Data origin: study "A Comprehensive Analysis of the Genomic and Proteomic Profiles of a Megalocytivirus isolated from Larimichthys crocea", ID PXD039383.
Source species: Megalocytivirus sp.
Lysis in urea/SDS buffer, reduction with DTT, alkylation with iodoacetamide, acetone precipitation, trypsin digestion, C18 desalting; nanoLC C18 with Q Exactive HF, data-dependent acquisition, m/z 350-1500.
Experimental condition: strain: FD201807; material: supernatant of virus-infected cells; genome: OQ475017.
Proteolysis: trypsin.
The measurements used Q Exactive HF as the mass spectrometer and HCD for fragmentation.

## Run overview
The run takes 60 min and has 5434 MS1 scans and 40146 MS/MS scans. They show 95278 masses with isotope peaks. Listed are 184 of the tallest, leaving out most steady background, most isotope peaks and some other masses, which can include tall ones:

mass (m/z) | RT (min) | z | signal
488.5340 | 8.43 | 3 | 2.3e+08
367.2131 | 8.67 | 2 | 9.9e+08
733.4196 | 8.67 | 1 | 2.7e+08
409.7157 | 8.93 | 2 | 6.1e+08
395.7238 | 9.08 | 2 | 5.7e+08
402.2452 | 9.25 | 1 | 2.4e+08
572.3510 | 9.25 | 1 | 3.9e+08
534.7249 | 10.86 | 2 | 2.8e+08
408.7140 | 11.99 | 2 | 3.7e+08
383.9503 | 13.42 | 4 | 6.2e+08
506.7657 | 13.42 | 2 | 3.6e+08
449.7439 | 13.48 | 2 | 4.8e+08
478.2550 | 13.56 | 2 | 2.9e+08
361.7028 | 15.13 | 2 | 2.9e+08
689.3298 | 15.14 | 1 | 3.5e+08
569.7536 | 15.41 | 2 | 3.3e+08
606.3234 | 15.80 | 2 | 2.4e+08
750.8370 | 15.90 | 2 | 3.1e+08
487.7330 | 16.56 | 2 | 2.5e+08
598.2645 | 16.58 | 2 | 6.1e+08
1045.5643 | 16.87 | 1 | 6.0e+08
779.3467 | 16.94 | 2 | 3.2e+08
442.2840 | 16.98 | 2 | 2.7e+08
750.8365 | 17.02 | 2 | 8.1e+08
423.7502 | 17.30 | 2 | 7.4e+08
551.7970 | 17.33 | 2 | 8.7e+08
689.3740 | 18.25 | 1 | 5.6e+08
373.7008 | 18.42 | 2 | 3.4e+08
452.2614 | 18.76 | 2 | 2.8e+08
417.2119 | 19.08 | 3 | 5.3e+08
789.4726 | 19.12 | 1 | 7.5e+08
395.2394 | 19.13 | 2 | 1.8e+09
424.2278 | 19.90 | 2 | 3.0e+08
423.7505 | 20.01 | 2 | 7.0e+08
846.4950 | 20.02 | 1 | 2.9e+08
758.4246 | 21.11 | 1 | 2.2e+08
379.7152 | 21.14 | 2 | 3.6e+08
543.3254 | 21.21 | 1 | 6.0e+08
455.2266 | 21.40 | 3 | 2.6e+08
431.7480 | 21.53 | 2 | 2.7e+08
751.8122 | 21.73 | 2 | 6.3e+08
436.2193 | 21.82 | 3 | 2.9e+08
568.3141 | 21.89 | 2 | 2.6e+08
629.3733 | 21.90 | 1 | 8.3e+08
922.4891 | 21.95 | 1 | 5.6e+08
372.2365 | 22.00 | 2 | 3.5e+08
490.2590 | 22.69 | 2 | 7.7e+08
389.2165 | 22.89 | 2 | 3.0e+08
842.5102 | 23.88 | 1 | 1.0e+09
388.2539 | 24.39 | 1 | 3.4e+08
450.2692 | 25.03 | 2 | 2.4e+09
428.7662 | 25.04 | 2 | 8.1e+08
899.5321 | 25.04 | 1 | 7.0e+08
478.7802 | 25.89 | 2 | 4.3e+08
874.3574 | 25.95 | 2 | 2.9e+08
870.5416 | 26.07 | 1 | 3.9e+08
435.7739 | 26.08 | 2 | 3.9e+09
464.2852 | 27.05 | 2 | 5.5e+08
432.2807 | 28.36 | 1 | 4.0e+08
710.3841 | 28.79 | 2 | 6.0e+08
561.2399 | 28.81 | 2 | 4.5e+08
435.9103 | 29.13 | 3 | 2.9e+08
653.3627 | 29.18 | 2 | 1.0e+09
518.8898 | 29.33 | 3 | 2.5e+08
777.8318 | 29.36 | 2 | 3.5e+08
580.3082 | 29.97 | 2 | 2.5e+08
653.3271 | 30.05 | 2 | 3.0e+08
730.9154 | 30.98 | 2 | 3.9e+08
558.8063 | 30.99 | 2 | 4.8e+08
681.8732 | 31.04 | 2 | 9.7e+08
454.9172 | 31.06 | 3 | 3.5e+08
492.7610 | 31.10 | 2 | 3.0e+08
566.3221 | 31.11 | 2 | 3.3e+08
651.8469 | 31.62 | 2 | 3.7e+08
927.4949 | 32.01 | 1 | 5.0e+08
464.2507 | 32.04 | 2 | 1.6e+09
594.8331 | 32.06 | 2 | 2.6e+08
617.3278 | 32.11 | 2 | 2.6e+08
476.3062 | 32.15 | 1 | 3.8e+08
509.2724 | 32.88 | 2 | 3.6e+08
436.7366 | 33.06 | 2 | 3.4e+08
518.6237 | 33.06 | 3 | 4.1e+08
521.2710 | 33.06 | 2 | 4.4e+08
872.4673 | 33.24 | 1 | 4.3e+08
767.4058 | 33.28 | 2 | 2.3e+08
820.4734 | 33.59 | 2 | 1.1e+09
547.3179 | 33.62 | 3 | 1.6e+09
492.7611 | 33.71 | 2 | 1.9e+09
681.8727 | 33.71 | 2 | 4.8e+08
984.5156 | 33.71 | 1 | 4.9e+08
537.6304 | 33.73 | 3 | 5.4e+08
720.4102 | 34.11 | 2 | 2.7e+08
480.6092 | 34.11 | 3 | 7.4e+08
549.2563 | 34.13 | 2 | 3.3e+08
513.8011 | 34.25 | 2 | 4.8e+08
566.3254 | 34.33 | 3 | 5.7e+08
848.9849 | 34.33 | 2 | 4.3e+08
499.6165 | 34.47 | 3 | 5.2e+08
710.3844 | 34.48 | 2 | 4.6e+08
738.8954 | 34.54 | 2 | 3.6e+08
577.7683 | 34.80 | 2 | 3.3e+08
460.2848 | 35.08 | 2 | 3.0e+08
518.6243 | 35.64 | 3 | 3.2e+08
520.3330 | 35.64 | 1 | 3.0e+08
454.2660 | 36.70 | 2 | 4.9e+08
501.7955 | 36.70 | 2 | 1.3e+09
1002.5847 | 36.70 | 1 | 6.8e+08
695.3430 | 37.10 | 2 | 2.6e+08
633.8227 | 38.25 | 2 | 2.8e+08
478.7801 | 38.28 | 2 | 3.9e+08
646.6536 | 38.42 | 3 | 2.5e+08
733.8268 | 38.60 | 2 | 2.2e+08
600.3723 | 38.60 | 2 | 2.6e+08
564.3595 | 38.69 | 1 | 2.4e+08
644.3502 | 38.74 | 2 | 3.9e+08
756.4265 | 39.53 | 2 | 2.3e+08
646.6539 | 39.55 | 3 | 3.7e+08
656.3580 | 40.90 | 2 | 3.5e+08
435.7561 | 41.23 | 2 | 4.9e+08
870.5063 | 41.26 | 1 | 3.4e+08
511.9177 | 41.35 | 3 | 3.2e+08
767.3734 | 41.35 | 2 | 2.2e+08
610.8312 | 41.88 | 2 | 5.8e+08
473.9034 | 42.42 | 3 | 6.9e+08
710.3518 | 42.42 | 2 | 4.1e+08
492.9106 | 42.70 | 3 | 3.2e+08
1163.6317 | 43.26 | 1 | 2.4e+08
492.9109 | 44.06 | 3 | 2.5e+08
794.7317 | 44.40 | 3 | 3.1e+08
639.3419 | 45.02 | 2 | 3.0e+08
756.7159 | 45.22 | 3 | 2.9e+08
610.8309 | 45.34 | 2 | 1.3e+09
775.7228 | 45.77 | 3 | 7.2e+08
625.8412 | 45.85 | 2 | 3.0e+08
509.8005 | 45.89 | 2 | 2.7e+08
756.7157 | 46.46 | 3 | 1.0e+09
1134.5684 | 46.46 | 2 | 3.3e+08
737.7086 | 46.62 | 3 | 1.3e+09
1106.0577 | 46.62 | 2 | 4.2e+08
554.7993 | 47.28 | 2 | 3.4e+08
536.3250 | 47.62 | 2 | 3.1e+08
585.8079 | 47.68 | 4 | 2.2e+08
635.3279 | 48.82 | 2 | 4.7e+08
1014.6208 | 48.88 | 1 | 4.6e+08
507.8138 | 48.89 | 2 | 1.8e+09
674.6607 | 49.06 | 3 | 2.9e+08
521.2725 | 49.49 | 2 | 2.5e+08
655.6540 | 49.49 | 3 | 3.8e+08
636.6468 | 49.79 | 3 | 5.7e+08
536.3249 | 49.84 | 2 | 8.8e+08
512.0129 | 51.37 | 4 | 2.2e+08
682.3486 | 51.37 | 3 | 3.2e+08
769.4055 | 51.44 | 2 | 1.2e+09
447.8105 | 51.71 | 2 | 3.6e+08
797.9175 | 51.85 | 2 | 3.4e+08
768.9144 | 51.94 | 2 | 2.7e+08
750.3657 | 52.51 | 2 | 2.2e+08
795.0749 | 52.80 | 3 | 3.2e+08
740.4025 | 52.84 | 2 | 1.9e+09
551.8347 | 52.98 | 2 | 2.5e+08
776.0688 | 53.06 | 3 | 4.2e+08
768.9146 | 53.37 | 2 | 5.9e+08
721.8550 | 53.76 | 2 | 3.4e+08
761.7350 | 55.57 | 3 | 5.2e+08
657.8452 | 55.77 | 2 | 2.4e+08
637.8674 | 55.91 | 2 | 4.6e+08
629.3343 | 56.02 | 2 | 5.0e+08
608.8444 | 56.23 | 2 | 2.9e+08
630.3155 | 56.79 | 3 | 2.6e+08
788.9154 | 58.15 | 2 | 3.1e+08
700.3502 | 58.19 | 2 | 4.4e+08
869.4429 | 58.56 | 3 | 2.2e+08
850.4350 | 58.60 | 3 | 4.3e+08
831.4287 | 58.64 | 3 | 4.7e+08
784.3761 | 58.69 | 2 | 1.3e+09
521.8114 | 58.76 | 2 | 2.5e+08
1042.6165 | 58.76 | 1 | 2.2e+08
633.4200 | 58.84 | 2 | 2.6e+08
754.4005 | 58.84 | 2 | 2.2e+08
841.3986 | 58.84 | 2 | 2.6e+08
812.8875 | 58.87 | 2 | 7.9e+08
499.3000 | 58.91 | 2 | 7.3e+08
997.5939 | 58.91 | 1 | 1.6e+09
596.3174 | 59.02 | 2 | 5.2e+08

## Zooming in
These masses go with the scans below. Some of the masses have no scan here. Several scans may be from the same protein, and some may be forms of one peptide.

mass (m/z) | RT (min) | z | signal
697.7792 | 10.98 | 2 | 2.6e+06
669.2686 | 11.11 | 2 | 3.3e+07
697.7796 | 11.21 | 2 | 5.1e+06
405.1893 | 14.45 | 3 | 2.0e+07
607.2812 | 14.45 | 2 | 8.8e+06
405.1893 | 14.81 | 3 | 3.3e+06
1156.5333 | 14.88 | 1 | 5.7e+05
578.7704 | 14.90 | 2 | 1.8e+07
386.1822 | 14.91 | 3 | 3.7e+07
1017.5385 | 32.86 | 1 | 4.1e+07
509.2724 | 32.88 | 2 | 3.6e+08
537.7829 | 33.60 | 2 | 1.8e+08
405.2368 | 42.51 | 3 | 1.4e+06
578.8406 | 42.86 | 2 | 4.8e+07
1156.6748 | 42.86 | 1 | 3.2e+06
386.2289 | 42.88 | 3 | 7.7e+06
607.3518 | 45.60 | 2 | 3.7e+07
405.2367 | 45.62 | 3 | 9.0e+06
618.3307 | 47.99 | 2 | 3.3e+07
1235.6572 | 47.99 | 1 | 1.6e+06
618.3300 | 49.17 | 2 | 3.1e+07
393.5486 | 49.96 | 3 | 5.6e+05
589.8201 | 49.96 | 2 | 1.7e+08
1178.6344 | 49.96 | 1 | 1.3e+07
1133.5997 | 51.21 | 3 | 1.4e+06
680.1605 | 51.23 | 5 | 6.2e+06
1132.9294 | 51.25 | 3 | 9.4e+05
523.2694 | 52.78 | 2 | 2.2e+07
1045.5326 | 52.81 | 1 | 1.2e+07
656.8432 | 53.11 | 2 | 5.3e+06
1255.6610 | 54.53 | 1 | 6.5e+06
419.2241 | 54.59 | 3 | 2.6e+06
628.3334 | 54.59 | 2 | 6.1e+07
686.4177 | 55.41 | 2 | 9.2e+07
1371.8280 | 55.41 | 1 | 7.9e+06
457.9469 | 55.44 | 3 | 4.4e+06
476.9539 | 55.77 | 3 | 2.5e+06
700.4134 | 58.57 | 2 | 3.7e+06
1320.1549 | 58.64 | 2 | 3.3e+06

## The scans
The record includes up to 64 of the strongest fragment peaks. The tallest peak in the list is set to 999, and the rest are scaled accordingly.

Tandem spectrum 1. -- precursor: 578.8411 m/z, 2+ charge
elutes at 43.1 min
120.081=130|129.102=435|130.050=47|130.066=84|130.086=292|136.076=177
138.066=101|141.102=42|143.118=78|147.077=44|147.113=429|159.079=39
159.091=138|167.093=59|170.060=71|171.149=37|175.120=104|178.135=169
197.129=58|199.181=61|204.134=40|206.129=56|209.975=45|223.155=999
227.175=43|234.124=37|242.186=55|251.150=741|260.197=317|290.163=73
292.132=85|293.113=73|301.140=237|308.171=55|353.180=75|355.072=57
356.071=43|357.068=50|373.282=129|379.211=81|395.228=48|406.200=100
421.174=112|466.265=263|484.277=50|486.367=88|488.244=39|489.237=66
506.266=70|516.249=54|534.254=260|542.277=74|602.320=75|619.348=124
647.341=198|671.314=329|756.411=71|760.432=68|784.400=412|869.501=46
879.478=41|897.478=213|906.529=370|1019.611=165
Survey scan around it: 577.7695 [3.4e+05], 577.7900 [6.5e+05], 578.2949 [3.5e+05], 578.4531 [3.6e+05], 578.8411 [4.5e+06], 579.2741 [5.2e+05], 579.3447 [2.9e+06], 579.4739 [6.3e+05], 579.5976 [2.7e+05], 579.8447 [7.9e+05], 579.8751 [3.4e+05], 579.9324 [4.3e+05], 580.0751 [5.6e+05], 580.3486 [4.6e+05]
Peak identities: y1 (147.113), y2 (260.197), y3 (373.282), y4 (486.367), y8 (906.529), y9 (1019.611), b2 (251.150), b3 (308.171), b4 (379.211), b5 (542.277), b6 (671.314), b7 (784.400), b8 (897.478), y1-H2O (129.102), y1-NH3 (130.086), y2-H2O (242.186), b3-H2O (290.163), b8-H2O (879.478), a2 (223.155), internal-LL-CO (199.181), internal-LL (227.175), internal-GAY (292.132), internal-YE (293.113), internal-YEL (406.200), internal-GAYE (421.174), imm. Y (136.076)
Hits:
1) HLGAYELLLK	confident, 99%

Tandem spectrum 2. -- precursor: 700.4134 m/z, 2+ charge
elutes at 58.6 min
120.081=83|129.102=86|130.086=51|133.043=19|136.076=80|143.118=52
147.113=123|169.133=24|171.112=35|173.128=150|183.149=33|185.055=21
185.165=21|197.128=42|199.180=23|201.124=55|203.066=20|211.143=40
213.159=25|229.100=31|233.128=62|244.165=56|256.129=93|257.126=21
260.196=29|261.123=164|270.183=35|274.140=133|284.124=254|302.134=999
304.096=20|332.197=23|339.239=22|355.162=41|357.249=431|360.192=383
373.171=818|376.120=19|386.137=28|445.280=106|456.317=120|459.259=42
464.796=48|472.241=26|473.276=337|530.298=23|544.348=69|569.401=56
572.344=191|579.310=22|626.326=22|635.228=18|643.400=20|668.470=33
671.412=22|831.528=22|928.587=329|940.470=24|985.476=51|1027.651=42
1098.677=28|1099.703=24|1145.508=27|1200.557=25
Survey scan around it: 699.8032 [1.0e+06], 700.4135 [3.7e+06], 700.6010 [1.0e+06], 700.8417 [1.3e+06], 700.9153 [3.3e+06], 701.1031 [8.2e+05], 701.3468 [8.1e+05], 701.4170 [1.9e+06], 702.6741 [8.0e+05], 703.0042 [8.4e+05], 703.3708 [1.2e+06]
Peak identities: y1 (147.113), y2 (260.196), y3 (357.249), y4 (456.317), y5 (569.401), y6 (668.470), y7 (831.528), y8 (928.587), y8^2 (464.796), y9 (1027.651), b2 (203.066), b3 (302.134), b4 (373.171), b5 (472.241), y1-H2O (129.102), y1-NH3 (130.086), y3-H2O (339.239), b2-H2O (185.055), b3-H2O (284.124), b4-H2O (355.162), a3 (274.140), internal-VA-CO (143.118), internal-VP-CO (169.133), internal-VA (171.112), internal-PL-CO (183.149), internal-VI-CO (185.165), internal-VP (197.128), internal-PL (211.143), internal-VI (213.159), internal-PY-CO (233.128), internal-PY (261.123), internal-VAV (270.183), internal-VPY (360.192), internal-VPYV (459.259), internal-PYVI (473.276), internal-PYVIV (572.344), imm. Y (136.076)
Hits:
1) (+27.99)-SSVAVPYVIVPLK	fairly confident, 90%

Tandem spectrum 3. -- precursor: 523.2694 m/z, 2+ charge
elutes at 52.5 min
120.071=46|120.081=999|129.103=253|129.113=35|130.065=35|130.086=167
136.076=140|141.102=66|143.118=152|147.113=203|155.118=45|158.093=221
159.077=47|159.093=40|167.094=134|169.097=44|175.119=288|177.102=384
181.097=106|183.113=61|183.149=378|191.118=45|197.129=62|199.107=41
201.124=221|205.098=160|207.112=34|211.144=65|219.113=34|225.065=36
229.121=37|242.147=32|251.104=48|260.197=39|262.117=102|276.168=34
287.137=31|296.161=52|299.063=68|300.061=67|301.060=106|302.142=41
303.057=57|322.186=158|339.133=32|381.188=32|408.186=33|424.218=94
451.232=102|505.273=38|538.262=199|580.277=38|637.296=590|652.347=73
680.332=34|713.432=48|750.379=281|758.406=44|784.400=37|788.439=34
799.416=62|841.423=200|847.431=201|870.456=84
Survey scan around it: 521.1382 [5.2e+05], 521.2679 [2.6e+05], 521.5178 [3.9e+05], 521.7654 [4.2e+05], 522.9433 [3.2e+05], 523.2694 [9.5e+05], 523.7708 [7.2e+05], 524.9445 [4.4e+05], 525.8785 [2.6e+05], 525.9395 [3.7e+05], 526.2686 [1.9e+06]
Peak identities: y1 (175.119), y2 (322.186), y3 (451.232), y4 (580.277), y5 (637.296), y6 (750.379), y7 (847.431), y7^2 (424.218), b2 (199.107), b3 (296.161), y1-NH3 (158.093), b2-H2O (181.097), internal-AP-CO (141.102), internal-AP (169.097), internal-PL-CO (183.149), internal-PL (211.144), imm. F (120.081), imm. R (129.113)
Hits:
1) (+27.99)-VAPLGEEFR	fairly confident, 85%
2) other	doubtful, 15%

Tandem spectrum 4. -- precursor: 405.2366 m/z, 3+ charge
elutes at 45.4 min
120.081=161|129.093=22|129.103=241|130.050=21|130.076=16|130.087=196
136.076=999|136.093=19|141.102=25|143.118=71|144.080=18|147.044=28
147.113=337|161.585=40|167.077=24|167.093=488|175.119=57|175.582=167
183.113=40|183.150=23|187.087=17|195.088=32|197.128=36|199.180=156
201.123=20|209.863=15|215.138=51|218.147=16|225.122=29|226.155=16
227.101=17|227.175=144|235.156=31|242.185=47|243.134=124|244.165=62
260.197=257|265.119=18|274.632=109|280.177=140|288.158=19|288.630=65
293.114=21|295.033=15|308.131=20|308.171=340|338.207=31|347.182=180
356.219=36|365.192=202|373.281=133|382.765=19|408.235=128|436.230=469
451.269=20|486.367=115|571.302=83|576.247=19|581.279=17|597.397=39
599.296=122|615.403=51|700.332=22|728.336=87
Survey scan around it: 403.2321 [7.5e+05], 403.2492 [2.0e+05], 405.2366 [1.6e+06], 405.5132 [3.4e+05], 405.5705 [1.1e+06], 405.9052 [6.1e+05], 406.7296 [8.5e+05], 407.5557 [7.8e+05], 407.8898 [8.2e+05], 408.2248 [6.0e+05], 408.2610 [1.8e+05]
Relative to scan 1, the neutral mass is about 57.02 Da heavier. The peaks in common include scan 1's y1, y2, y3 and y4. Moved by the same mass: scan 1's b2 to 308.171, b3 to 365.192, b4 to 436.230, b5 to 599.296, b6 to 728.336.
Peak identities: y1 (147.113), y2 (260.197), y3 (373.281), y4 (486.367), y5 (615.403), b1 (195.088), b2 (308.171), b3 (365.192), b4 (436.230), b5 (599.296), b6 (728.336), y1-H2O (129.103), y1-NH3 (130.087), y2-H2O (242.185), y5-H2O (597.397), b3-H2O (347.182), b5-H2O (581.279), a1 (167.093), a2 (280.177), a4 (408.235), a5 (571.302), internal-LL-CO (199.180), internal-EL-CO (215.138), internal-EL-H2O (225.122), internal-LL (227.175), internal-EL (243.134), internal-YE-CO (265.119), internal-YE (293.114), internal-ELL-H2O (338.207), internal-ELL (356.219), imm. Y (136.076)
Hits:
1) (+57.02)-HLGAYELLLK	leaning, 65%
2) H(+57.02)LGAYELLLK	doubtful, 25%
These differ only in where the modification sits.

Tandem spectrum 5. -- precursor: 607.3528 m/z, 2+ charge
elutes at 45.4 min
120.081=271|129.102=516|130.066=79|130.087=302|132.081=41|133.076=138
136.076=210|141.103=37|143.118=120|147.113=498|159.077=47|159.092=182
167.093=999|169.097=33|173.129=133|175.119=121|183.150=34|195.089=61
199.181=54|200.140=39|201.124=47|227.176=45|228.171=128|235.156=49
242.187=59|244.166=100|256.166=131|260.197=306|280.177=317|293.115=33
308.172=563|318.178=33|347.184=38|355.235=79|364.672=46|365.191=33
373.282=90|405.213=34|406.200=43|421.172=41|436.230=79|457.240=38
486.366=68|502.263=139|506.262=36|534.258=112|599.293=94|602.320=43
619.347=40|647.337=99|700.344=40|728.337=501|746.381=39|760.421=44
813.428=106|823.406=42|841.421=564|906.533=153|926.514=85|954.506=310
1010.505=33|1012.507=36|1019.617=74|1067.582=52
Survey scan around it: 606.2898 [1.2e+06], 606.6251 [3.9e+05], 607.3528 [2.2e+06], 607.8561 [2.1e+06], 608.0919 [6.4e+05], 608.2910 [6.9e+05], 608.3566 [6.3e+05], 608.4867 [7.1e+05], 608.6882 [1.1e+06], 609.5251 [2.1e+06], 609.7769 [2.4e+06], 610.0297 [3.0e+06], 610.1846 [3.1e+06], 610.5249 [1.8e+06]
Relative to scan 1, the neutral mass is about 57.02 Da heavier. The peaks in common include scan 1's y1, y2, y3, y4, y8 and y9. Moved by the same mass: that scan's b2 to 308.172, b3 to 365.191, b4 to 436.230, b5 to 599.293, b6 to 728.337.
Peak identities: y1 (147.113), y2 (260.197), y3 (373.282), y4 (486.366), y8 (906.533), y9 (1019.617), b2 (308.172), b3 (365.191), b4 (436.230), b5 (599.293), b6 (728.337), b6^2 (364.672), b7 (841.421), b8 (954.506), b9 (1067.582), y1-H2O (129.102), y1-NH3 (130.087), y2-H2O (242.187), b3-H2O (347.184), b7-H2O (823.406), a1 (167.093), a2 (280.177), a6 (700.344), a7 (813.428), a8 (926.514), internal-LL-CO (199.181), internal-LL (227.176), internal-YE (293.115), internal-LGAY (405.213), internal-YEL (406.200), internal-GAYE (421.172), imm. Y (136.076)
Hits:
1) H(+57.02)LGAYELLLK	leaning, 75%
2) (+57.02)-HLGAYELLLK	doubtful, 15%
These differ only in where the modification sits.

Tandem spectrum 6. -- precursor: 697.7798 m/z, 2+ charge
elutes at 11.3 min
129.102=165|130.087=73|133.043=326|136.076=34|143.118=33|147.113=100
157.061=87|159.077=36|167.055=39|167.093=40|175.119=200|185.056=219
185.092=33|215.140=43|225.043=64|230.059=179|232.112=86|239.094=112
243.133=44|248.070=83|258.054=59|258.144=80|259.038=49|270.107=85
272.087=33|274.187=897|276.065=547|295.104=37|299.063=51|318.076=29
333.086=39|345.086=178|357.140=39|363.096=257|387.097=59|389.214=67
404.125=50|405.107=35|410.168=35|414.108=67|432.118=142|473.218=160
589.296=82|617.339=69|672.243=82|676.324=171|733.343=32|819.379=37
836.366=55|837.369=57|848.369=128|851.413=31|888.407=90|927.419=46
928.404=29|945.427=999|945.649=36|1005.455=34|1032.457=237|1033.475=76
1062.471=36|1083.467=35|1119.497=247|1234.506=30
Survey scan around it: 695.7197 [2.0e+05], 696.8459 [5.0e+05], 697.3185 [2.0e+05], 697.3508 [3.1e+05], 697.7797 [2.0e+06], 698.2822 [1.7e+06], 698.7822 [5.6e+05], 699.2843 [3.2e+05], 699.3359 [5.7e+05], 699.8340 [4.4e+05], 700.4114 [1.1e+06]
Peak identities: y1 (175.119), y2 (274.187), y3 (389.214), y5 (589.296), y6 (676.324), y7 (848.369), y8 (945.427), y8^2 (473.218), y9 (1032.457), y10 (1119.497), y11 (1234.506), b2 (276.065), b3 (363.096), y8-H2O (927.419), y8-NH3 (928.404), b2-H2O (258.054), b3-H2O (345.086), b4-H2O (432.118), a1 (133.043), a2 (248.070), internal-SA (159.077), internal-SP (185.092), internal-PD(+57.02) (270.107), internal-SPD(+57.02) (357.140), internal-PD(+57.02)SAED (672.243)
Hits:
1) C(+57.02)DSSPD(+57.02)SAEDVR	leaning, 75%
2) other	doubtful, 25%

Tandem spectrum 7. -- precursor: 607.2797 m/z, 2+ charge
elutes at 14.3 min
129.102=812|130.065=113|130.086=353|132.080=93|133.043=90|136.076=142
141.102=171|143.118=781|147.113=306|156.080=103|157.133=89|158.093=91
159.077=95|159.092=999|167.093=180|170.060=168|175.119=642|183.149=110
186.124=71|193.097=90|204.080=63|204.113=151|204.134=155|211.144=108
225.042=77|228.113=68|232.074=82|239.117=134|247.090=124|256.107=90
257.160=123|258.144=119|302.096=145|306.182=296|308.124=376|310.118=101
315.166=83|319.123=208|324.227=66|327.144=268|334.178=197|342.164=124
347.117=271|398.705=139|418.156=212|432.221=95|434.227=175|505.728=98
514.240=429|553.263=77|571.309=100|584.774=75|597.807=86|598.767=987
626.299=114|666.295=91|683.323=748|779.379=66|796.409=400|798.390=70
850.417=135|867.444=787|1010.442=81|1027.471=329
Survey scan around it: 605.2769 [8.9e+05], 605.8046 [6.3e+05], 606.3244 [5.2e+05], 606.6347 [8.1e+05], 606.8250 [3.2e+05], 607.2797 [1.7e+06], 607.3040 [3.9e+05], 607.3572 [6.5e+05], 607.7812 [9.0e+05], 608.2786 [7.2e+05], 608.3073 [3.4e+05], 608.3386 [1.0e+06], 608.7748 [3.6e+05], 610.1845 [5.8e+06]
Peak identities: y1 (175.119), y3 (432.221), y4 (626.299), y5 (683.323), y5^2 (342.164), y6 (796.409), y6^2 (398.705), y7 (867.444), y7^2 (434.227), y8 (1027.471), y8^2 (514.240), b2 (347.117), b3 (418.156), y1-NH3 (158.093), y5-NH3 (666.295), y6-NH3 (779.379), y7-NH3 (850.417), y8-NH3 (1010.442), y8-NH3^2 (505.728), a2 (319.123), prec-NH3^2 (598.767), internal-C(+57.02)A-CO (204.080), internal-C(+57.02)A (232.074), imm. C(cam) (133.043), imm. W (159.092)
Hits:
1) WC(+57.02)AIGH(+57.02)QER	fairly confident, 85%
2) other	doubtful, 15%

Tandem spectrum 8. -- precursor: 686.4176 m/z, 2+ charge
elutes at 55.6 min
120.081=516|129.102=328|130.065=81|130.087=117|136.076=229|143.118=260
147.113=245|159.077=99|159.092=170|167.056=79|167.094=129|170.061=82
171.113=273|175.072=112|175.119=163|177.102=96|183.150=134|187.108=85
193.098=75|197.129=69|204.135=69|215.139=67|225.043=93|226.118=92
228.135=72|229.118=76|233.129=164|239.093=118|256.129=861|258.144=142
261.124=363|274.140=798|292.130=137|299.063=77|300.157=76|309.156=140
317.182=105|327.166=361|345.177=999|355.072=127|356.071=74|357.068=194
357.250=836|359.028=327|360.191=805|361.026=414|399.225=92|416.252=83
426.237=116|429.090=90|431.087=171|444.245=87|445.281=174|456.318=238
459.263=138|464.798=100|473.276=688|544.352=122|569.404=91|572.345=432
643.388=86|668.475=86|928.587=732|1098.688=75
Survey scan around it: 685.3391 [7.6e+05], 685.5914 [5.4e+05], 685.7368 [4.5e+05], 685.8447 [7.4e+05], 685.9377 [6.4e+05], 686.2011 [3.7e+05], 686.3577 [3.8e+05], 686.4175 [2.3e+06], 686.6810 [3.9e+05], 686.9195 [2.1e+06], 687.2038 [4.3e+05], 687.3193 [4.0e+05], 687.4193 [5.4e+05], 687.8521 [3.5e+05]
Against scan 2, the neutral mass is about 27.99 Da lighter. Shared peaks include that scan's y1, y3, y4, y5, y6, y8 and y8^2. Moved by the same mass: scan 2's b2 to 175.072, b3 to 274.140, b4 to 345.177, b5 to 444.245.
Peak identities: y1 (147.113), y3 (357.250), y4 (456.318), y5 (569.404), y6 (668.475), y8 (928.587), y8^2 (464.798), y10 (1098.688), b2 (175.072), b3 (274.140), b4 (345.177), b5 (444.245), y1-H2O (129.102), y1-NH3 (130.087), b3-H2O (256.129), b4-H2O (327.166), b5-H2O (426.237), a4 (317.182), a5 (416.252), internal-VA-CO (143.118), internal-VA (171.113), internal-SV (187.108), internal-VP (197.129), internal-PY-CO (233.129), internal-SVA (258.144), internal-PY (261.124), internal-VPY (360.191), internal-VPYV (459.263), internal-PYVI (473.276), internal-PYVIV (572.345), imm. Y (136.076)
Hits:
1) SSVAVPYVIVPLK	confident, 99%

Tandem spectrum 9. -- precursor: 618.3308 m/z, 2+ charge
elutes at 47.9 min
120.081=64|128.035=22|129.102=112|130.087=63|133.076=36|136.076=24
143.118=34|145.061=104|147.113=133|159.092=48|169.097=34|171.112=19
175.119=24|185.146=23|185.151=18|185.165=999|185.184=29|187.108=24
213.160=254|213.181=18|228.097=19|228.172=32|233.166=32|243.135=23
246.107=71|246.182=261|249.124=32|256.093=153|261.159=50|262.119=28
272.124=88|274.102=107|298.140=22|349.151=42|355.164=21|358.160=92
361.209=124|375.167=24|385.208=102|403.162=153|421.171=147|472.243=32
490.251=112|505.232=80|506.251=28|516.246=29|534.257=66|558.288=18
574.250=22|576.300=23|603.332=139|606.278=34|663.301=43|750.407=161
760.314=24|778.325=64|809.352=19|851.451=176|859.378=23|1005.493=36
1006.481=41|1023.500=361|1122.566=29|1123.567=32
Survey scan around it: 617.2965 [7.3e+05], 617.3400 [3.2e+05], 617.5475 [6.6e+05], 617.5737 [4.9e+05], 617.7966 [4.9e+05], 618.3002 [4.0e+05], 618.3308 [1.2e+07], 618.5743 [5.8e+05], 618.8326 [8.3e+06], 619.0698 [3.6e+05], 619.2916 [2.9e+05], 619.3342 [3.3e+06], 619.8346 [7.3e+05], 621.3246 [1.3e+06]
Peak identities: y1 (147.113), y2 (246.182), y3 (361.209), y4 (490.251), y5 (603.332), y6 (750.407), y7 (851.451), y8 (1023.500), y9 (1122.566), b2 (213.160), b3 (385.208), y1-H2O (129.102), y1-NH3 (130.087), y2-H2O (228.172), y4-H2O (472.243), y8-H2O (1005.493), y8-NH3 (1006.481), a2 (185.165), internal-FL-CO (233.166), internal-LE (243.135), internal-D(+57.02)T-CO (246.107), internal-TF (249.124), internal-D(+57.02)T-H2O (256.093), internal-FL (261.159), internal-VD(+57.02) (272.124), internal-D(+57.02)T (274.102), internal-LED (358.160), internal-D(+57.02)TF-H2O (403.162), internal-D(+57.02)TF (421.171), internal-FLED (505.232), internal-D(+57.02)TFL (534.257), imm. F (120.081), y9 M+1 (1123.567)
Hits:
1) LVD(+57.02)TFLEDVK	fairly confident, 90%

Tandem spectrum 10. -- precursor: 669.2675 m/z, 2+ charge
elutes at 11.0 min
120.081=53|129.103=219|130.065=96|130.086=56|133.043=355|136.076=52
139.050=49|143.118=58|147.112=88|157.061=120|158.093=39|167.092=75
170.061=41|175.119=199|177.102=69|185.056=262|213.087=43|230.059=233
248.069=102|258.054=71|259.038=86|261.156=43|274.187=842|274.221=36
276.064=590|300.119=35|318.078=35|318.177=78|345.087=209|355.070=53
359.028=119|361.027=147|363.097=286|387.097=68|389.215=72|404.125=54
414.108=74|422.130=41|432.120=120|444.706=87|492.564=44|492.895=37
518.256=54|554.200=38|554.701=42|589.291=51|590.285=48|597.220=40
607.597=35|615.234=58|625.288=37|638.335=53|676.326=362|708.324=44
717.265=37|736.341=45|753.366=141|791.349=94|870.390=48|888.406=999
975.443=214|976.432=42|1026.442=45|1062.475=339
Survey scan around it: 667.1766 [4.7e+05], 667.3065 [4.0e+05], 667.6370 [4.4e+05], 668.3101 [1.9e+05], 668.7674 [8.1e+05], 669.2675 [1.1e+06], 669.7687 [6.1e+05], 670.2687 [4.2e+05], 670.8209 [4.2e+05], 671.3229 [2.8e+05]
Peak identities: y1 (175.119), y2 (274.187), y3 (389.215), y4 (518.256), y5 (589.291), y6 (676.326), y7 (791.349), y8 (888.406), y8^2 (444.706), y9 (975.443), y10 (1062.475), b2 (276.064), b3 (363.097), y1-NH3 (158.093), y8-H2O (870.390), b2-H2O (258.054), b3-H2O (345.087), b4-H2O (432.120), a1 (133.043), a2 (248.069), internal-PD (213.087), internal-SPD (300.119)
Hits:
1) C(+57.02)DSSPDSAEDVR	confident, 99%

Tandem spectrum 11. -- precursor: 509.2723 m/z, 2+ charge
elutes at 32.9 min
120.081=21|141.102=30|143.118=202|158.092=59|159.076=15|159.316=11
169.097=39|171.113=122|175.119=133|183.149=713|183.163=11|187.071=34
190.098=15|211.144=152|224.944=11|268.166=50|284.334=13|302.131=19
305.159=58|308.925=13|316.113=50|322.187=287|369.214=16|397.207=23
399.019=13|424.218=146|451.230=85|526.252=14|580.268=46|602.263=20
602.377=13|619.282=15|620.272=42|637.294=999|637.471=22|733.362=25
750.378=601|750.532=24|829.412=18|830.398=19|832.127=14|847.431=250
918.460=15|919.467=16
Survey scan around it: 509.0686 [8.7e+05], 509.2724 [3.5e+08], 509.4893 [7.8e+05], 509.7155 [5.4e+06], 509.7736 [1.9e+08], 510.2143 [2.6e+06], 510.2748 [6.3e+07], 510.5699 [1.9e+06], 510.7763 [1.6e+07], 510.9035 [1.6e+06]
Compared with scan 3, the neutral mass is about 27.99 Da lighter. Recurring here: scan 3's y1, y2, y3, y4, y5, y6, y7 and y7^2. Shifted by that mass: that scan's b2 to 171.113, b3 to 268.166.
Peak identities: y1 (175.119), y2 (322.187), y3 (451.230), y4 (580.268), y5 (637.294), y6 (750.378), y7 (847.431), y7^2 (424.218), y8 (918.460), b2 (171.113), b3 (268.166), y1-NH3 (158.092), y2-NH3 (305.159), y5-H2O (619.282), y5-NH3 (620.272), y7-H2O (829.412), y7-NH3 (830.398), a2 (143.118), internal-AP-CO (141.102), internal-GE-CO (159.076), internal-AP (169.097), internal-PL-CO (183.149), internal-GE (187.071), internal-PL (211.144), internal-GEE (316.113), internal-PLGE (397.207), internal-PLGEE (526.252), imm. F (120.081), y8 M+1 (919.467)
Hits:
1) VAPLGEEFR	confident, 99%

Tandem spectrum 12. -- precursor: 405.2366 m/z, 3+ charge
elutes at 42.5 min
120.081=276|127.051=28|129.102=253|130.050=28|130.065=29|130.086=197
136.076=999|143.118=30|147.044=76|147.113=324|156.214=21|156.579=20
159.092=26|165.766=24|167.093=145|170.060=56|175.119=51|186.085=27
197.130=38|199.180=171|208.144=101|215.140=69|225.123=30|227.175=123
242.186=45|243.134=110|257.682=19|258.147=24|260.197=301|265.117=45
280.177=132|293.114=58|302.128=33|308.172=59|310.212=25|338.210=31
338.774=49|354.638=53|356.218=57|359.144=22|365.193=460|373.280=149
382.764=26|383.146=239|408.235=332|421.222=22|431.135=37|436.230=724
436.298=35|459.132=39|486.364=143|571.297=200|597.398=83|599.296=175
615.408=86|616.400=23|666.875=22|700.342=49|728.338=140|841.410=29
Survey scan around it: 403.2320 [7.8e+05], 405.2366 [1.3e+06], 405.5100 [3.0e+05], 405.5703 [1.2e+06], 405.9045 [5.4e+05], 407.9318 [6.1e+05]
Against scan 1, the neutral mass is about 57.02 Da heavier. The peaks in common include scan 1's y1, y2, y3 and y4. Moved by the same mass: that scan's b2 to 308.172, b3 to 365.193, b4 to 436.230, b5 to 599.296, b6 to 728.338.
Peak identities: y1 (147.113), y2 (260.197), y3 (373.280), y4 (486.364), y5 (615.408), b2 (308.172), b3 (365.193), b4 (436.230), b5 (599.296), b6 (728.338), y1-H2O (129.102), y1-NH3 (130.086), y2-H2O (242.186), y5-H2O (597.398), a1 (167.093), a2 (280.177), a4 (408.235), a5 (571.297), a6 (700.342), internal-LL-CO (199.180), internal-EL-CO (215.140), internal-EL-H2O (225.123), internal-LL (227.175), internal-EL (243.134), internal-YE-CO (265.117), internal-YE (293.114), internal-ELL-H2O (338.210), internal-ELL (356.218), imm. Y (136.076)
Hits:
1) (+57.02)-HLGAYELLLK	tentative, 60%
2) H(+57.02)LGAYELLLK	doubtful, 15%
3) other	doubtful, 25%
These differ only in where the modification sits.

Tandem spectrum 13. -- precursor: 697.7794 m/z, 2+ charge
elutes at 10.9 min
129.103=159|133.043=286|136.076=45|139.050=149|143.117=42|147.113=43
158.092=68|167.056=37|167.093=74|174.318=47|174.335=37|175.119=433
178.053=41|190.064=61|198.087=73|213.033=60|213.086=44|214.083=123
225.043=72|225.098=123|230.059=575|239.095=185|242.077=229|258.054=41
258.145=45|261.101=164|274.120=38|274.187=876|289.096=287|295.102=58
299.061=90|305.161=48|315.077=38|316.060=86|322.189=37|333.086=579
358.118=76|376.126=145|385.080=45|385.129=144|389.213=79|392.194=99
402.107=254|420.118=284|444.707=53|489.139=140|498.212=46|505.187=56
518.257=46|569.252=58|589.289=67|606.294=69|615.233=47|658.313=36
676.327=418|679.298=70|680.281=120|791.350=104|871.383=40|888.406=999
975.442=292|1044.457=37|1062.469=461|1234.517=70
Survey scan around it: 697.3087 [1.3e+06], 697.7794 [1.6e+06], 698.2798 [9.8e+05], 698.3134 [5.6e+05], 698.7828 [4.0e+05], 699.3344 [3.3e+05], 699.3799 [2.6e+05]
Against scan 10, the neutral mass is about 57.02 Da heavier. Shared peaks include scan 10's y4, y5, y6, y7, y8, y8^2, y9 and y10. Moved by the same mass: that scan's b2 to 333.086, b3 to 420.118.
Peak identities: y1 (175.119), y2 (274.187), y3 (389.213), y4 (518.257), y5 (589.289), y6 (676.327), y7 (791.350), y8 (888.406), y8^2 (444.707), y9 (975.442), y10 (1062.469), y11 (1234.517), b2 (333.086), b3 (420.118), y1-NH3 (158.092), y6-H2O (658.313), y8-NH3 (871.383), y10-H2O (1044.457), b2-H2O (315.077), b3-H2O (402.107), b4-H2O (489.139), a1 (133.043), internal-PD (213.086)
Hits:
1) C(+57.02)D(+57.02)SSPDSAEDVR	fairly confident, 85%
2) other	doubtful, 15%

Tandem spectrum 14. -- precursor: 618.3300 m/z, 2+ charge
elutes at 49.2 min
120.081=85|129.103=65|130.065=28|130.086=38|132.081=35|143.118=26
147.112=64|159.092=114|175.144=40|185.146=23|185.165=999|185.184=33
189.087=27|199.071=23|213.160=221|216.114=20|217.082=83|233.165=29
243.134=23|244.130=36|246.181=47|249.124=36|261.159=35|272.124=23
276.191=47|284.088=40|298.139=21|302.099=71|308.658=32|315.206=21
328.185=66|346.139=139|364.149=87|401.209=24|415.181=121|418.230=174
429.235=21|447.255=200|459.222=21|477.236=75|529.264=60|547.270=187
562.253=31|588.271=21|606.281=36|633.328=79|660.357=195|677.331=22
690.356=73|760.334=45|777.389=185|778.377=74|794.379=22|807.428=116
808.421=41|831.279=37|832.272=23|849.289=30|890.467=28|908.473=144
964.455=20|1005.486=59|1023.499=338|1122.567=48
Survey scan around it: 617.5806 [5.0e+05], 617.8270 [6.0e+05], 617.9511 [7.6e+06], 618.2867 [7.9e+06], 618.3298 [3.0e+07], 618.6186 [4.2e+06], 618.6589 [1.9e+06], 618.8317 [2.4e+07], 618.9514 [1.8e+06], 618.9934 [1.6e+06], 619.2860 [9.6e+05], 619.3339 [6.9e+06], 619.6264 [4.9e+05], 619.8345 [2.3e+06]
The same precursor as scan 9. A modification may sit on another residue here, which would move the fragments between the two sites. Recurring here: scan 9's b2, y1, y2, y8 and y9.
Peak identities: y1 (147.112), y2 (246.181), y3 (418.230), y4 (547.270), y5 (660.357), y6 (807.428), y7 (908.473), y8 (1023.499), y9 (1122.567), b2 (213.160), b3 (328.185), b4 (429.235), y1-H2O (129.103), y1-NH3 (130.086), y4-H2O (529.264), y7-H2O (890.467), y8-H2O (1005.486), a2 (185.165), internal-DT-CO (189.087), internal-DT-H2O (199.071), internal-DT (217.082), internal-FL-CO (233.165), internal-LE (243.134), internal-D(+57.02)V-CO (244.130), internal-TF (249.124), internal-FL (261.159), internal-D(+57.02)V (272.124), internal-ED(+57.02)-H2O (284.088), internal-ED(+57.02) (302.099), internal-DTF-H2O (346.139), internal-DTF (364.149), internal-LED(+57.02) (415.181), internal-DTFL (477.236), internal-FLED(+57.02) (562.253), imm. F (120.081)
Hits:
1) LVDTFLED(+57.02)VK	leaning, 75%
2) other	doubtful, 25%

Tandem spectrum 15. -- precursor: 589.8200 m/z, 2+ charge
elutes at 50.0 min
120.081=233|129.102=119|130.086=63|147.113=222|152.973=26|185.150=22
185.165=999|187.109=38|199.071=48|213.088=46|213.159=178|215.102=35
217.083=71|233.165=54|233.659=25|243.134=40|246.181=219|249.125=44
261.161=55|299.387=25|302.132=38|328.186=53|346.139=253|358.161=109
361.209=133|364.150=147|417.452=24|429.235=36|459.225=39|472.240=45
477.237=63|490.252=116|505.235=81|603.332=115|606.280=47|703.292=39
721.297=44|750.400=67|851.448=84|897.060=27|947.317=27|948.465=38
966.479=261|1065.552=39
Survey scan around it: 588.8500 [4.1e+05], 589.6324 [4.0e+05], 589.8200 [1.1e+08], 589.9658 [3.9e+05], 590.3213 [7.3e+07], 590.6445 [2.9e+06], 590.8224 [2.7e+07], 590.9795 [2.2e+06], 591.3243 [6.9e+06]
Compared with scan 9, the neutral mass is about 57.02 Da lighter. The peaks in common include scan 9's b2, y1, y2, y3, y4, y5, y6 and y7. Moved by the same mass: that scan's b3 to 328.186, y8 to 966.479, y9 to 1065.552.
Peak identities: y1 (147.113), y2 (246.181), y3 (361.209), y4 (490.252), y5 (603.332), y6 (750.400), y7 (851.448), y8 (966.479), y9 (1065.552), b2 (213.159), b3 (328.186), b4 (429.235), y1-H2O (129.102), y1-NH3 (130.086), y4-H2O (472.240), y8-H2O (948.465), a2 (185.165), internal-VD-CO (187.109), internal-DT-H2O (199.071), internal-VD (215.102), internal-DT (217.083), internal-FL-CO (233.165), internal-LE (243.134), internal-TF (249.125), internal-FL (261.161), internal-DTF-H2O (346.139), internal-LED (358.161), internal-DTF (364.150), internal-DTFL (477.237), imm. F (120.081)
Hits:
1) LVDTFLEDVK	confident, 99%

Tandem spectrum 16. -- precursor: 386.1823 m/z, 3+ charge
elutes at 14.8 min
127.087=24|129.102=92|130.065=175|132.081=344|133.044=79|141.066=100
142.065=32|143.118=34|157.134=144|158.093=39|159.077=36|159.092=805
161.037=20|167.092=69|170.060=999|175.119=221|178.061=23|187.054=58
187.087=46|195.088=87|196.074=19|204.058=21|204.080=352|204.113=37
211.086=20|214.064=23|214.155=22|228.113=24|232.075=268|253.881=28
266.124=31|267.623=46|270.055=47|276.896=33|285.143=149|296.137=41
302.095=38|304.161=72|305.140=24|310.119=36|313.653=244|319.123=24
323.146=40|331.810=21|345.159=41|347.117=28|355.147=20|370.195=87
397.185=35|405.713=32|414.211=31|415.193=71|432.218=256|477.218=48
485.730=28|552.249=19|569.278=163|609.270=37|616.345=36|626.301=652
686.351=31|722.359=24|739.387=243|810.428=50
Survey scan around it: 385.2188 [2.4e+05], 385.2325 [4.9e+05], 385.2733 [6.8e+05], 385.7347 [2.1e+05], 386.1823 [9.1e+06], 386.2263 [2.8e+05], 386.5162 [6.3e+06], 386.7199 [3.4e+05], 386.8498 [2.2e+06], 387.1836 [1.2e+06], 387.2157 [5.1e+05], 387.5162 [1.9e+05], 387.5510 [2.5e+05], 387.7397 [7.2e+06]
Against scan 7, the neutral mass is about 57.02 Da lighter. The peaks in common include scan 7's b2, y1 and y3. Moved by the same mass, divided by the ion's charge: scan 7's y4 to 569.278, y5 to 626.301, y5^2 to 313.653, y6 to 739.387, y6^2 to 370.195.
Peak identities: y1 (175.119), y2 (304.161), y3 (432.218), y4 (569.278), y4^2 (285.143), y5 (626.301), y5^2 (313.653), y6 (739.387), y6^2 (370.195), y7 (810.428), y7^2 (405.713), y8^2 (485.730), b2 (347.117), y1-NH3 (158.093), y3-H2O (414.211), y3-NH3 (415.193), y4-NH3 (552.249), y5-NH3 (609.270), y5-NH3^2 (305.140), y6-NH3 (722.359), y8-NH3^2 (477.218), a2 (319.123), internal-GH-CO (167.092), internal-GH (195.088), internal-C(+57.02)A-CO (204.080), internal-C(+57.02)A (232.075), internal-HQ (266.124), internal-GHQ (323.146), internal-C(+57.02)AI (345.159), imm. C(cam) (133.044), imm. W (159.092)
Hits:
1) WC(+57.02)AIGHQER	confident, 99%

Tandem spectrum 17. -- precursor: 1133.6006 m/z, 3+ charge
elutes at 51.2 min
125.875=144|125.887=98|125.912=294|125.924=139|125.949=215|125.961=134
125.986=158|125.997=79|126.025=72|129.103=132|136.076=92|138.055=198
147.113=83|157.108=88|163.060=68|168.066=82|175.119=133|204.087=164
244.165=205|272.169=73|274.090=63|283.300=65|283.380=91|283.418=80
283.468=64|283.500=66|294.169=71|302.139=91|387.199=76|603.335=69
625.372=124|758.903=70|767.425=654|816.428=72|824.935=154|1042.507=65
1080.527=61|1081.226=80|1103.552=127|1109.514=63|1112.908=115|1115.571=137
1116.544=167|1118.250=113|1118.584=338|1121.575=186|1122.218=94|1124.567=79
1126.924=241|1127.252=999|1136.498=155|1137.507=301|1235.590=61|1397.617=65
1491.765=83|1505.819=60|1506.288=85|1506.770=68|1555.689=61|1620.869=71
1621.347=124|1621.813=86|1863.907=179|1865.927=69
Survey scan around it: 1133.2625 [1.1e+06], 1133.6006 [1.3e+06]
Peak identities: y1 (175.119), y2 (272.169), y5 (625.372), y9^2 (603.335), y12^2 (767.425), y13^2 (824.935), y25^2 (1505.819), b3 (387.199), b13 (1491.765), b16 (1863.907), y1-H2O (157.108), y12-NH3^2 (758.903), y13-NH3^2 (816.428), prec-H2O^3 (1126.924), prec-NH3^3 (1127.252), imm. Y (136.076)
Hits:
1) RTEVLTSLYEEAVKEDNTIHWTRPQKPR as its M+2 isotope	fairly confident, 90%

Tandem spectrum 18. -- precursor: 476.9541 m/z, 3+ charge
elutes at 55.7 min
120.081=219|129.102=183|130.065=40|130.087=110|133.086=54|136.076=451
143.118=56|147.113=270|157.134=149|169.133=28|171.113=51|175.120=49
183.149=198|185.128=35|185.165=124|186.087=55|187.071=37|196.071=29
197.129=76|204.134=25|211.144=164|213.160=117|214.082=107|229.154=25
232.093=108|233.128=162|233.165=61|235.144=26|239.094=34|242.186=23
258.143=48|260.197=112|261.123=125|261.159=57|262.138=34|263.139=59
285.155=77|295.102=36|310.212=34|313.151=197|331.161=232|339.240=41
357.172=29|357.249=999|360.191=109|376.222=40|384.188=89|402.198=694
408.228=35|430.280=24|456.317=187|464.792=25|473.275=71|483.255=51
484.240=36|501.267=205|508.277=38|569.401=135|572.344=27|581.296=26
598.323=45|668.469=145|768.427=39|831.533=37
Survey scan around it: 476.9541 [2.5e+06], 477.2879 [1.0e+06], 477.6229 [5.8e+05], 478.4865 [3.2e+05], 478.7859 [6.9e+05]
Against scan 8, this peptide measures about 57.02 Da heavier. Shared peaks include scan 8's y1, y3, y4, y5, y6 and y8^2. Moved by the same mass: scan 8's b2 to 232.093, b3 to 331.161, b4 to 402.198, b5 to 501.267.
Peak identities: y1 (147.113), y2 (260.197), y3 (357.249), y4 (456.317), y5 (569.401), y6 (668.469), y7 (831.533), y8^2 (464.792), b2 (232.093), b3 (331.161), b4 (402.198), b5 (501.267), b6 (598.323), y1-H2O (129.102), y1-NH3 (130.087), y2-H2O (242.186), y3-H2O (339.240), b2-H2O (214.082), b3-H2O (313.151), b4-H2O (384.188), b5-H2O (483.255), internal-VA-CO (143.118), internal-VP-CO (169.133), internal-VA (171.113), internal-PL-CO (183.149), internal-VI-CO (185.165), internal-VP (197.129), internal-PL (211.144), internal-VI (213.160), internal-PY-CO (233.128), internal-YV-CO (235.144), internal-SVA (258.143), internal-PY (261.123), internal-YV (263.139), internal-IVP (310.212), internal-VPY (360.191), internal-YVI (376.222), internal-PYVI (473.275), internal-PYVIV (572.344), imm. Y (136.076)
Hits:
1) (+57.02)-SSVAVPYVIVPLK	leaning, 70%
2) other	doubtful, 30%

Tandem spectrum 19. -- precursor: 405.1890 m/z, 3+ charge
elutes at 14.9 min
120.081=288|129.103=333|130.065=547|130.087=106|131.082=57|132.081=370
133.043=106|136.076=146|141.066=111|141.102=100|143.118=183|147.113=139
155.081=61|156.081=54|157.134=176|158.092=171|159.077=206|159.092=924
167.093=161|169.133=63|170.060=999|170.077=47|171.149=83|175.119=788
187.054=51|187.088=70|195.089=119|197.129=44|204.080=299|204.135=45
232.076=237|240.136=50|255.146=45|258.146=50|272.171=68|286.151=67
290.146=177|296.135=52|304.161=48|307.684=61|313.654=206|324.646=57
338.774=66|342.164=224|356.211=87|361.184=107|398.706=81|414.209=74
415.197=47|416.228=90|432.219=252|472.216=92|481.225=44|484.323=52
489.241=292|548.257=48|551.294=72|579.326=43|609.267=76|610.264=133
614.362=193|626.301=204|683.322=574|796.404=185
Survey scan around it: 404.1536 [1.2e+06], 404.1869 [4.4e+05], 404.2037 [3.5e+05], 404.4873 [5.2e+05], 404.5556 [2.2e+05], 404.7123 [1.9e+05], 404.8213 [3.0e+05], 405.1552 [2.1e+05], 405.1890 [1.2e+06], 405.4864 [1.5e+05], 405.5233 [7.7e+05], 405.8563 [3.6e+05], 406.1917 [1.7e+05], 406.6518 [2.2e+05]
The same neutral mass as scan 7, at another charge. Recurring here: that scan's y1, y3, y4, y5, y5^2, y6 and y6^2.
Peak identities: y1 (175.119), y2 (304.161), y3 (432.219), y4 (626.301), y4^2 (313.654), y5 (683.322), y5^2 (342.164), y6 (796.404), y6^2 (398.706), y1-NH3 (158.092), y2-H2O (286.151), y3-H2O (414.209), y3-NH3 (415.197), imm. C(cam) (133.043), imm. W (159.092)
Hits:
1) WC(+57.02)AIGH(+57.02)QER	leaning, 70%
2) other	doubtful, 30%

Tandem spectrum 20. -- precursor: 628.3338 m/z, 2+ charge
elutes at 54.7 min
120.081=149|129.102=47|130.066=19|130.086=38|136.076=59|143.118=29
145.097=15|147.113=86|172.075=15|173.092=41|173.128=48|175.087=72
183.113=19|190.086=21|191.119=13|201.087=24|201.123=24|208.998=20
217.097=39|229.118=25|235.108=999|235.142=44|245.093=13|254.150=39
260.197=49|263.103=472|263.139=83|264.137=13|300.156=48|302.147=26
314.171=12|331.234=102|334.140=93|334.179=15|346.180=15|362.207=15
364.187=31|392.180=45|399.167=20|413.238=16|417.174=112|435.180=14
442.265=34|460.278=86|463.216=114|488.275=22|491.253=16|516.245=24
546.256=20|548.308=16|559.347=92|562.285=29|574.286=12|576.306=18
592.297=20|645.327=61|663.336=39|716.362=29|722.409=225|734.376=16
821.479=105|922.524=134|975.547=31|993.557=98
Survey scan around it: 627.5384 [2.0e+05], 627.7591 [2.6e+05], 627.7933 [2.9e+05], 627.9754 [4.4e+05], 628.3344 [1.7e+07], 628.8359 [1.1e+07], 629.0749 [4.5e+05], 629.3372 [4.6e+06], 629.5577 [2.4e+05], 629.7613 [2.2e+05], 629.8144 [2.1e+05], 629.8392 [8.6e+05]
Peak identities: y1 (147.113), y2 (260.197), y3 (331.234), y4 (460.278), y5 (559.347), y6 (722.409), y7 (821.479), y8 (922.524), y9 (993.557), b2 (263.103), b3 (334.140), y1-H2O (129.102), y1-NH3 (130.086), y4-H2O (442.265), y9-H2O (975.547), y9-H2O^2 (488.275), b2-H2O (245.093), b4-H2O (417.174), b5-H2O (516.245), a2 (235.108), internal-AT-CO (145.097), internal-AT (173.092), internal-TV-CO (173.128), internal-TV-H2O (183.113), internal-EA (201.087), internal-TV (201.123), internal-VE (229.118), internal-VY-CO (235.142), internal-VY (263.139), internal-VEA (300.156), internal-EAI (314.171), internal-VYV (362.207), internal-TVY (364.187), internal-YVE (392.180), internal-VEAI (413.238), internal-YVEA (463.216), internal-VYVE (491.253), imm. F (120.081), imm. Y (136.076)
Hits:
1) DFATVYVEAIK	confident, 99%

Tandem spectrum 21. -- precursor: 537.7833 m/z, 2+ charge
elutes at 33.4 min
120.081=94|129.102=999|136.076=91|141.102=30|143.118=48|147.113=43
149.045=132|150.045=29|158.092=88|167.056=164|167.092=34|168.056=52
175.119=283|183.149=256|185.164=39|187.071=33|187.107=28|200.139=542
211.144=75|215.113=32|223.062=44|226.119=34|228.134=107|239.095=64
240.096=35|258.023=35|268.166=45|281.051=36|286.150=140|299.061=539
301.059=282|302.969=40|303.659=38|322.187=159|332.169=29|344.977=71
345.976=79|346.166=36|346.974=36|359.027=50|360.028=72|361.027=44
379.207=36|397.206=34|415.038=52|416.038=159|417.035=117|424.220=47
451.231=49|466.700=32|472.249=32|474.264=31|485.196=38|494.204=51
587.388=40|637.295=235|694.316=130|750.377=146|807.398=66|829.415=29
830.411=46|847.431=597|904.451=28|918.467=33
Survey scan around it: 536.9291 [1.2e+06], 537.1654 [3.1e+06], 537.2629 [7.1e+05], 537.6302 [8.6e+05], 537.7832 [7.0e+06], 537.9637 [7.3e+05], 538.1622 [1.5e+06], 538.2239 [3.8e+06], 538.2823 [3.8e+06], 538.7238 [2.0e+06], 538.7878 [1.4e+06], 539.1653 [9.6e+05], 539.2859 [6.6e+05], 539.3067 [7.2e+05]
Relative to scan 11, the neutral mass is about 57.02 Da heavier. Recurring here: scan 11's y1, y2, y3, y5, y6, y7, y7^2 and y8. Moved by the same mass: that scan's b2 to 228.134.
Peak identities: y1 (175.119), y2 (322.187), y3 (451.231), y5 (637.295), y6 (750.377), y7 (847.431), y7^2 (424.220), y8 (918.467), b2 (228.134), y1-NH3 (158.092), y7-H2O (829.415), y7-NH3 (830.411), a1 (129.102), a2 (200.139), internal-PL-CO (183.149), internal-GE (187.071), internal-PL (211.144), internal-PLG (268.166), internal-PLGE (397.206), imm. F (120.081)
Hits:
1) (+57.02)-VAPLGEEFR	leaning, 75%
2) other	doubtful, 25%

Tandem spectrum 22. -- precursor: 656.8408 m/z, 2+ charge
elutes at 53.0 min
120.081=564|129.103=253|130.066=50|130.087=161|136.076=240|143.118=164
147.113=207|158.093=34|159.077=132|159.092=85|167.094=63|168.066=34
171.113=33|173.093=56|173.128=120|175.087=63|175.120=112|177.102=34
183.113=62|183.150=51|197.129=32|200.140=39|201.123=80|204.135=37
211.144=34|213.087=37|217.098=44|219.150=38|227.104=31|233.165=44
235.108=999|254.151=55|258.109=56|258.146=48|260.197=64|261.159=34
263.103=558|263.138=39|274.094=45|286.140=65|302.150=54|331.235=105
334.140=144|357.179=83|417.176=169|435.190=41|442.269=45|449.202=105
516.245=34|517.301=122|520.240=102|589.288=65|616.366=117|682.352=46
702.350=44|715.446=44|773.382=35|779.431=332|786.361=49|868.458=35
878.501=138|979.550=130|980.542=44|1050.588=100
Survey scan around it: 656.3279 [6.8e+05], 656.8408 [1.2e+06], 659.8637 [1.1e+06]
Relative to scan 20, the neutral mass is about 57.01 Da heavier. The peaks in common include that scan's b2, b3, y1, y2 and y3. Moved by the same mass: scan 20's y4 to 517.301, y5 to 616.366, y6 to 779.431, y7 to 878.501, y8 to 979.550.
Peak identities: y1 (147.113), y2 (260.197), y3 (331.235), y4 (517.301), y5 (616.366), y6 (779.431), y7 (878.501), y8 (979.550), y9 (1050.588), b2 (263.103), b3 (334.140), b4 (435.190), y1-H2O (129.103), y1-NH3 (130.087), b4-H2O (417.176), b5-H2O (516.245), a2 (235.108), internal-AT (173.093), internal-TV-CO (173.128), internal-TV-H2O (183.113), internal-TV (201.123), internal-E(+57.02)A (258.109), internal-VE(+57.02)-CO (258.146), internal-VY (263.138), internal-VE(+57.02) (286.140), internal-VE(+57.02)A (357.179), internal-YVE(+57.02) (449.202), internal-YVE(+57.02)A (520.240), imm. F (120.081), imm. Y (136.076)
Hits:
1) DFATVYVE(+57.02)AIK	fairly confident, 90%

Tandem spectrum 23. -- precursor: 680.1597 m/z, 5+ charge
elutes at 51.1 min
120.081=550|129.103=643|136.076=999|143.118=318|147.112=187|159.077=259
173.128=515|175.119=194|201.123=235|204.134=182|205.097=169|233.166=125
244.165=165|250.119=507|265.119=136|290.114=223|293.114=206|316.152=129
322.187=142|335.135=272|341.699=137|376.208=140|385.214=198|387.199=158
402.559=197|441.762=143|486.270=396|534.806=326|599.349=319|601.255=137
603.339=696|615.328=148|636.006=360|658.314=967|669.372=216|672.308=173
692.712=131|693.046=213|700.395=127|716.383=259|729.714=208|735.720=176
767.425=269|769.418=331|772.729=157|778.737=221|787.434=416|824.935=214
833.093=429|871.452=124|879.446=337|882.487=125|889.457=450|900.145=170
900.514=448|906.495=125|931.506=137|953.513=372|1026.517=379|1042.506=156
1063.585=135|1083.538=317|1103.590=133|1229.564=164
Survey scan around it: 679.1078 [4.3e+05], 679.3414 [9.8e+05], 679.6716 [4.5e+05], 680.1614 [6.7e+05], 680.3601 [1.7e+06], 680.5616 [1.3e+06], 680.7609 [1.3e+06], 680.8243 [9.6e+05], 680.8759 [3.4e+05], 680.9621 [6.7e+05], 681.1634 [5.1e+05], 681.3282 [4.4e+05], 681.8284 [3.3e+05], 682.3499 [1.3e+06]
Peak identities: y1 (175.119), y7^2 (441.762), y8^2 (534.806), y9^2 (603.339), y9^3 (402.559), y12^2 (767.425), y13^2 (824.935), y14^2 (889.457), y15^2 (953.513), y15^3 (636.006), y17^3 (692.712), y18^3 (735.720), y19^3 (778.737), y20^3 (833.093), b3 (387.199), b4 (486.270), b5 (599.349), b6 (700.395), b7 (787.434), b8 (900.514), b9 (1063.585), b6-H2O^2 (341.699), b7-H2O (769.418), b7-H2O^2 (385.214), internal-SL-CO (173.128), internal-SL (201.123), internal-YE-CO (265.119), internal-YE (293.114), imm. Y (136.076), y17^3 M+1 (693.046)
Hits:
1) RTEVLTSLYEEAVKEDNTIHWTRPQKPR	confident, 99%

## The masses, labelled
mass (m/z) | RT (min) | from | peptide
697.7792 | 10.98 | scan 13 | C(+57.02)D(+57.02)SSPDSAEDVR
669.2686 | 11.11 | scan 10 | C(+57.02)DSSPDSAEDVR
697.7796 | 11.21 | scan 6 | C(+57.02)DSSPD(+57.02)SAEDVR (uncertain)
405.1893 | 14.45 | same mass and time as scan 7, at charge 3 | WC(+57.02)AIGH(+57.02)QER
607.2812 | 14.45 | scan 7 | WC(+57.02)AIGH(+57.02)QER
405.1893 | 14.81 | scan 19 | WC(+57.02)AIGH(+57.02)QER (uncertain)
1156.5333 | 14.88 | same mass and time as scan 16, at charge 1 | WC(+57.02)AIGHQER
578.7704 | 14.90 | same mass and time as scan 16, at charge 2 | WC(+57.02)AIGHQER
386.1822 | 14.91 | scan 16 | WC(+57.02)AIGHQER
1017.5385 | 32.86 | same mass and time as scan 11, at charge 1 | VAPLGEEFR
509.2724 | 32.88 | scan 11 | VAPLGEEFR
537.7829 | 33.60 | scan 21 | (+57.02)-VAPLGEEFR (uncertain)
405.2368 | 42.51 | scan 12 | (+57.02)-HLGAYELLLK (uncertain)
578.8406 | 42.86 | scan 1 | HLGAYELLLK
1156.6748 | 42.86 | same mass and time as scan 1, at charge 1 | HLGAYELLLK
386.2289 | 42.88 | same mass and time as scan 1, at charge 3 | HLGAYELLLK
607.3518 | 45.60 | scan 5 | H(+57.02)LGAYELLLK (site uncertain)
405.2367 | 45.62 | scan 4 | (+57.02)-HLGAYELLLK (site uncertain)
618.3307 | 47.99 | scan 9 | LVD(+57.02)TFLEDVK
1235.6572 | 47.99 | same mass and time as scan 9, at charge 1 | LVD(+57.02)TFLEDVK
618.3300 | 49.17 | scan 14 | LVDTFLED(+57.02)VK (uncertain)
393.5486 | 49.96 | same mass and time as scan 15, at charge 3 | LVDTFLEDVK
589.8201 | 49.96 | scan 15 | LVDTFLEDVK
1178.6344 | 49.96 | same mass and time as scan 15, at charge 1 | LVDTFLEDVK
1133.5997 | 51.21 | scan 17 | RTEVLTSLYEEAVKEDNTIHWTRPQKPR as its M+2 isotope
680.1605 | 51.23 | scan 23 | RTEVLTSLYEEAVKEDNTIHWTRPQKPR
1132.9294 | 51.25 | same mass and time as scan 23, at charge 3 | RTEVLTSLYEEAVKEDNTIHWTRPQKPR
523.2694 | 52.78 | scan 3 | (+27.99)-VAPLGEEFR
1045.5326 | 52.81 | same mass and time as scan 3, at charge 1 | (+27.99)-VAPLGEEFR
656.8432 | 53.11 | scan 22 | DFATVYVE(+57.02)AIK
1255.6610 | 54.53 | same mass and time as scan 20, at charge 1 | DFATVYVEAIK
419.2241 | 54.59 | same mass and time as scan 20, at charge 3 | DFATVYVEAIK
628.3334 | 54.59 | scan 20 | DFATVYVEAIK
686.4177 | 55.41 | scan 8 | SSVAVPYVIVPLK
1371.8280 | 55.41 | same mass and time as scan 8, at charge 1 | SSVAVPYVIVPLK
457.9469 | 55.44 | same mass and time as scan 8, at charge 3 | SSVAVPYVIVPLK
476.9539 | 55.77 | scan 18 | (+57.02)-SSVAVPYVIVPLK (uncertain)
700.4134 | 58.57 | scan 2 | (+27.99)-SSVAVPYVIVPLK
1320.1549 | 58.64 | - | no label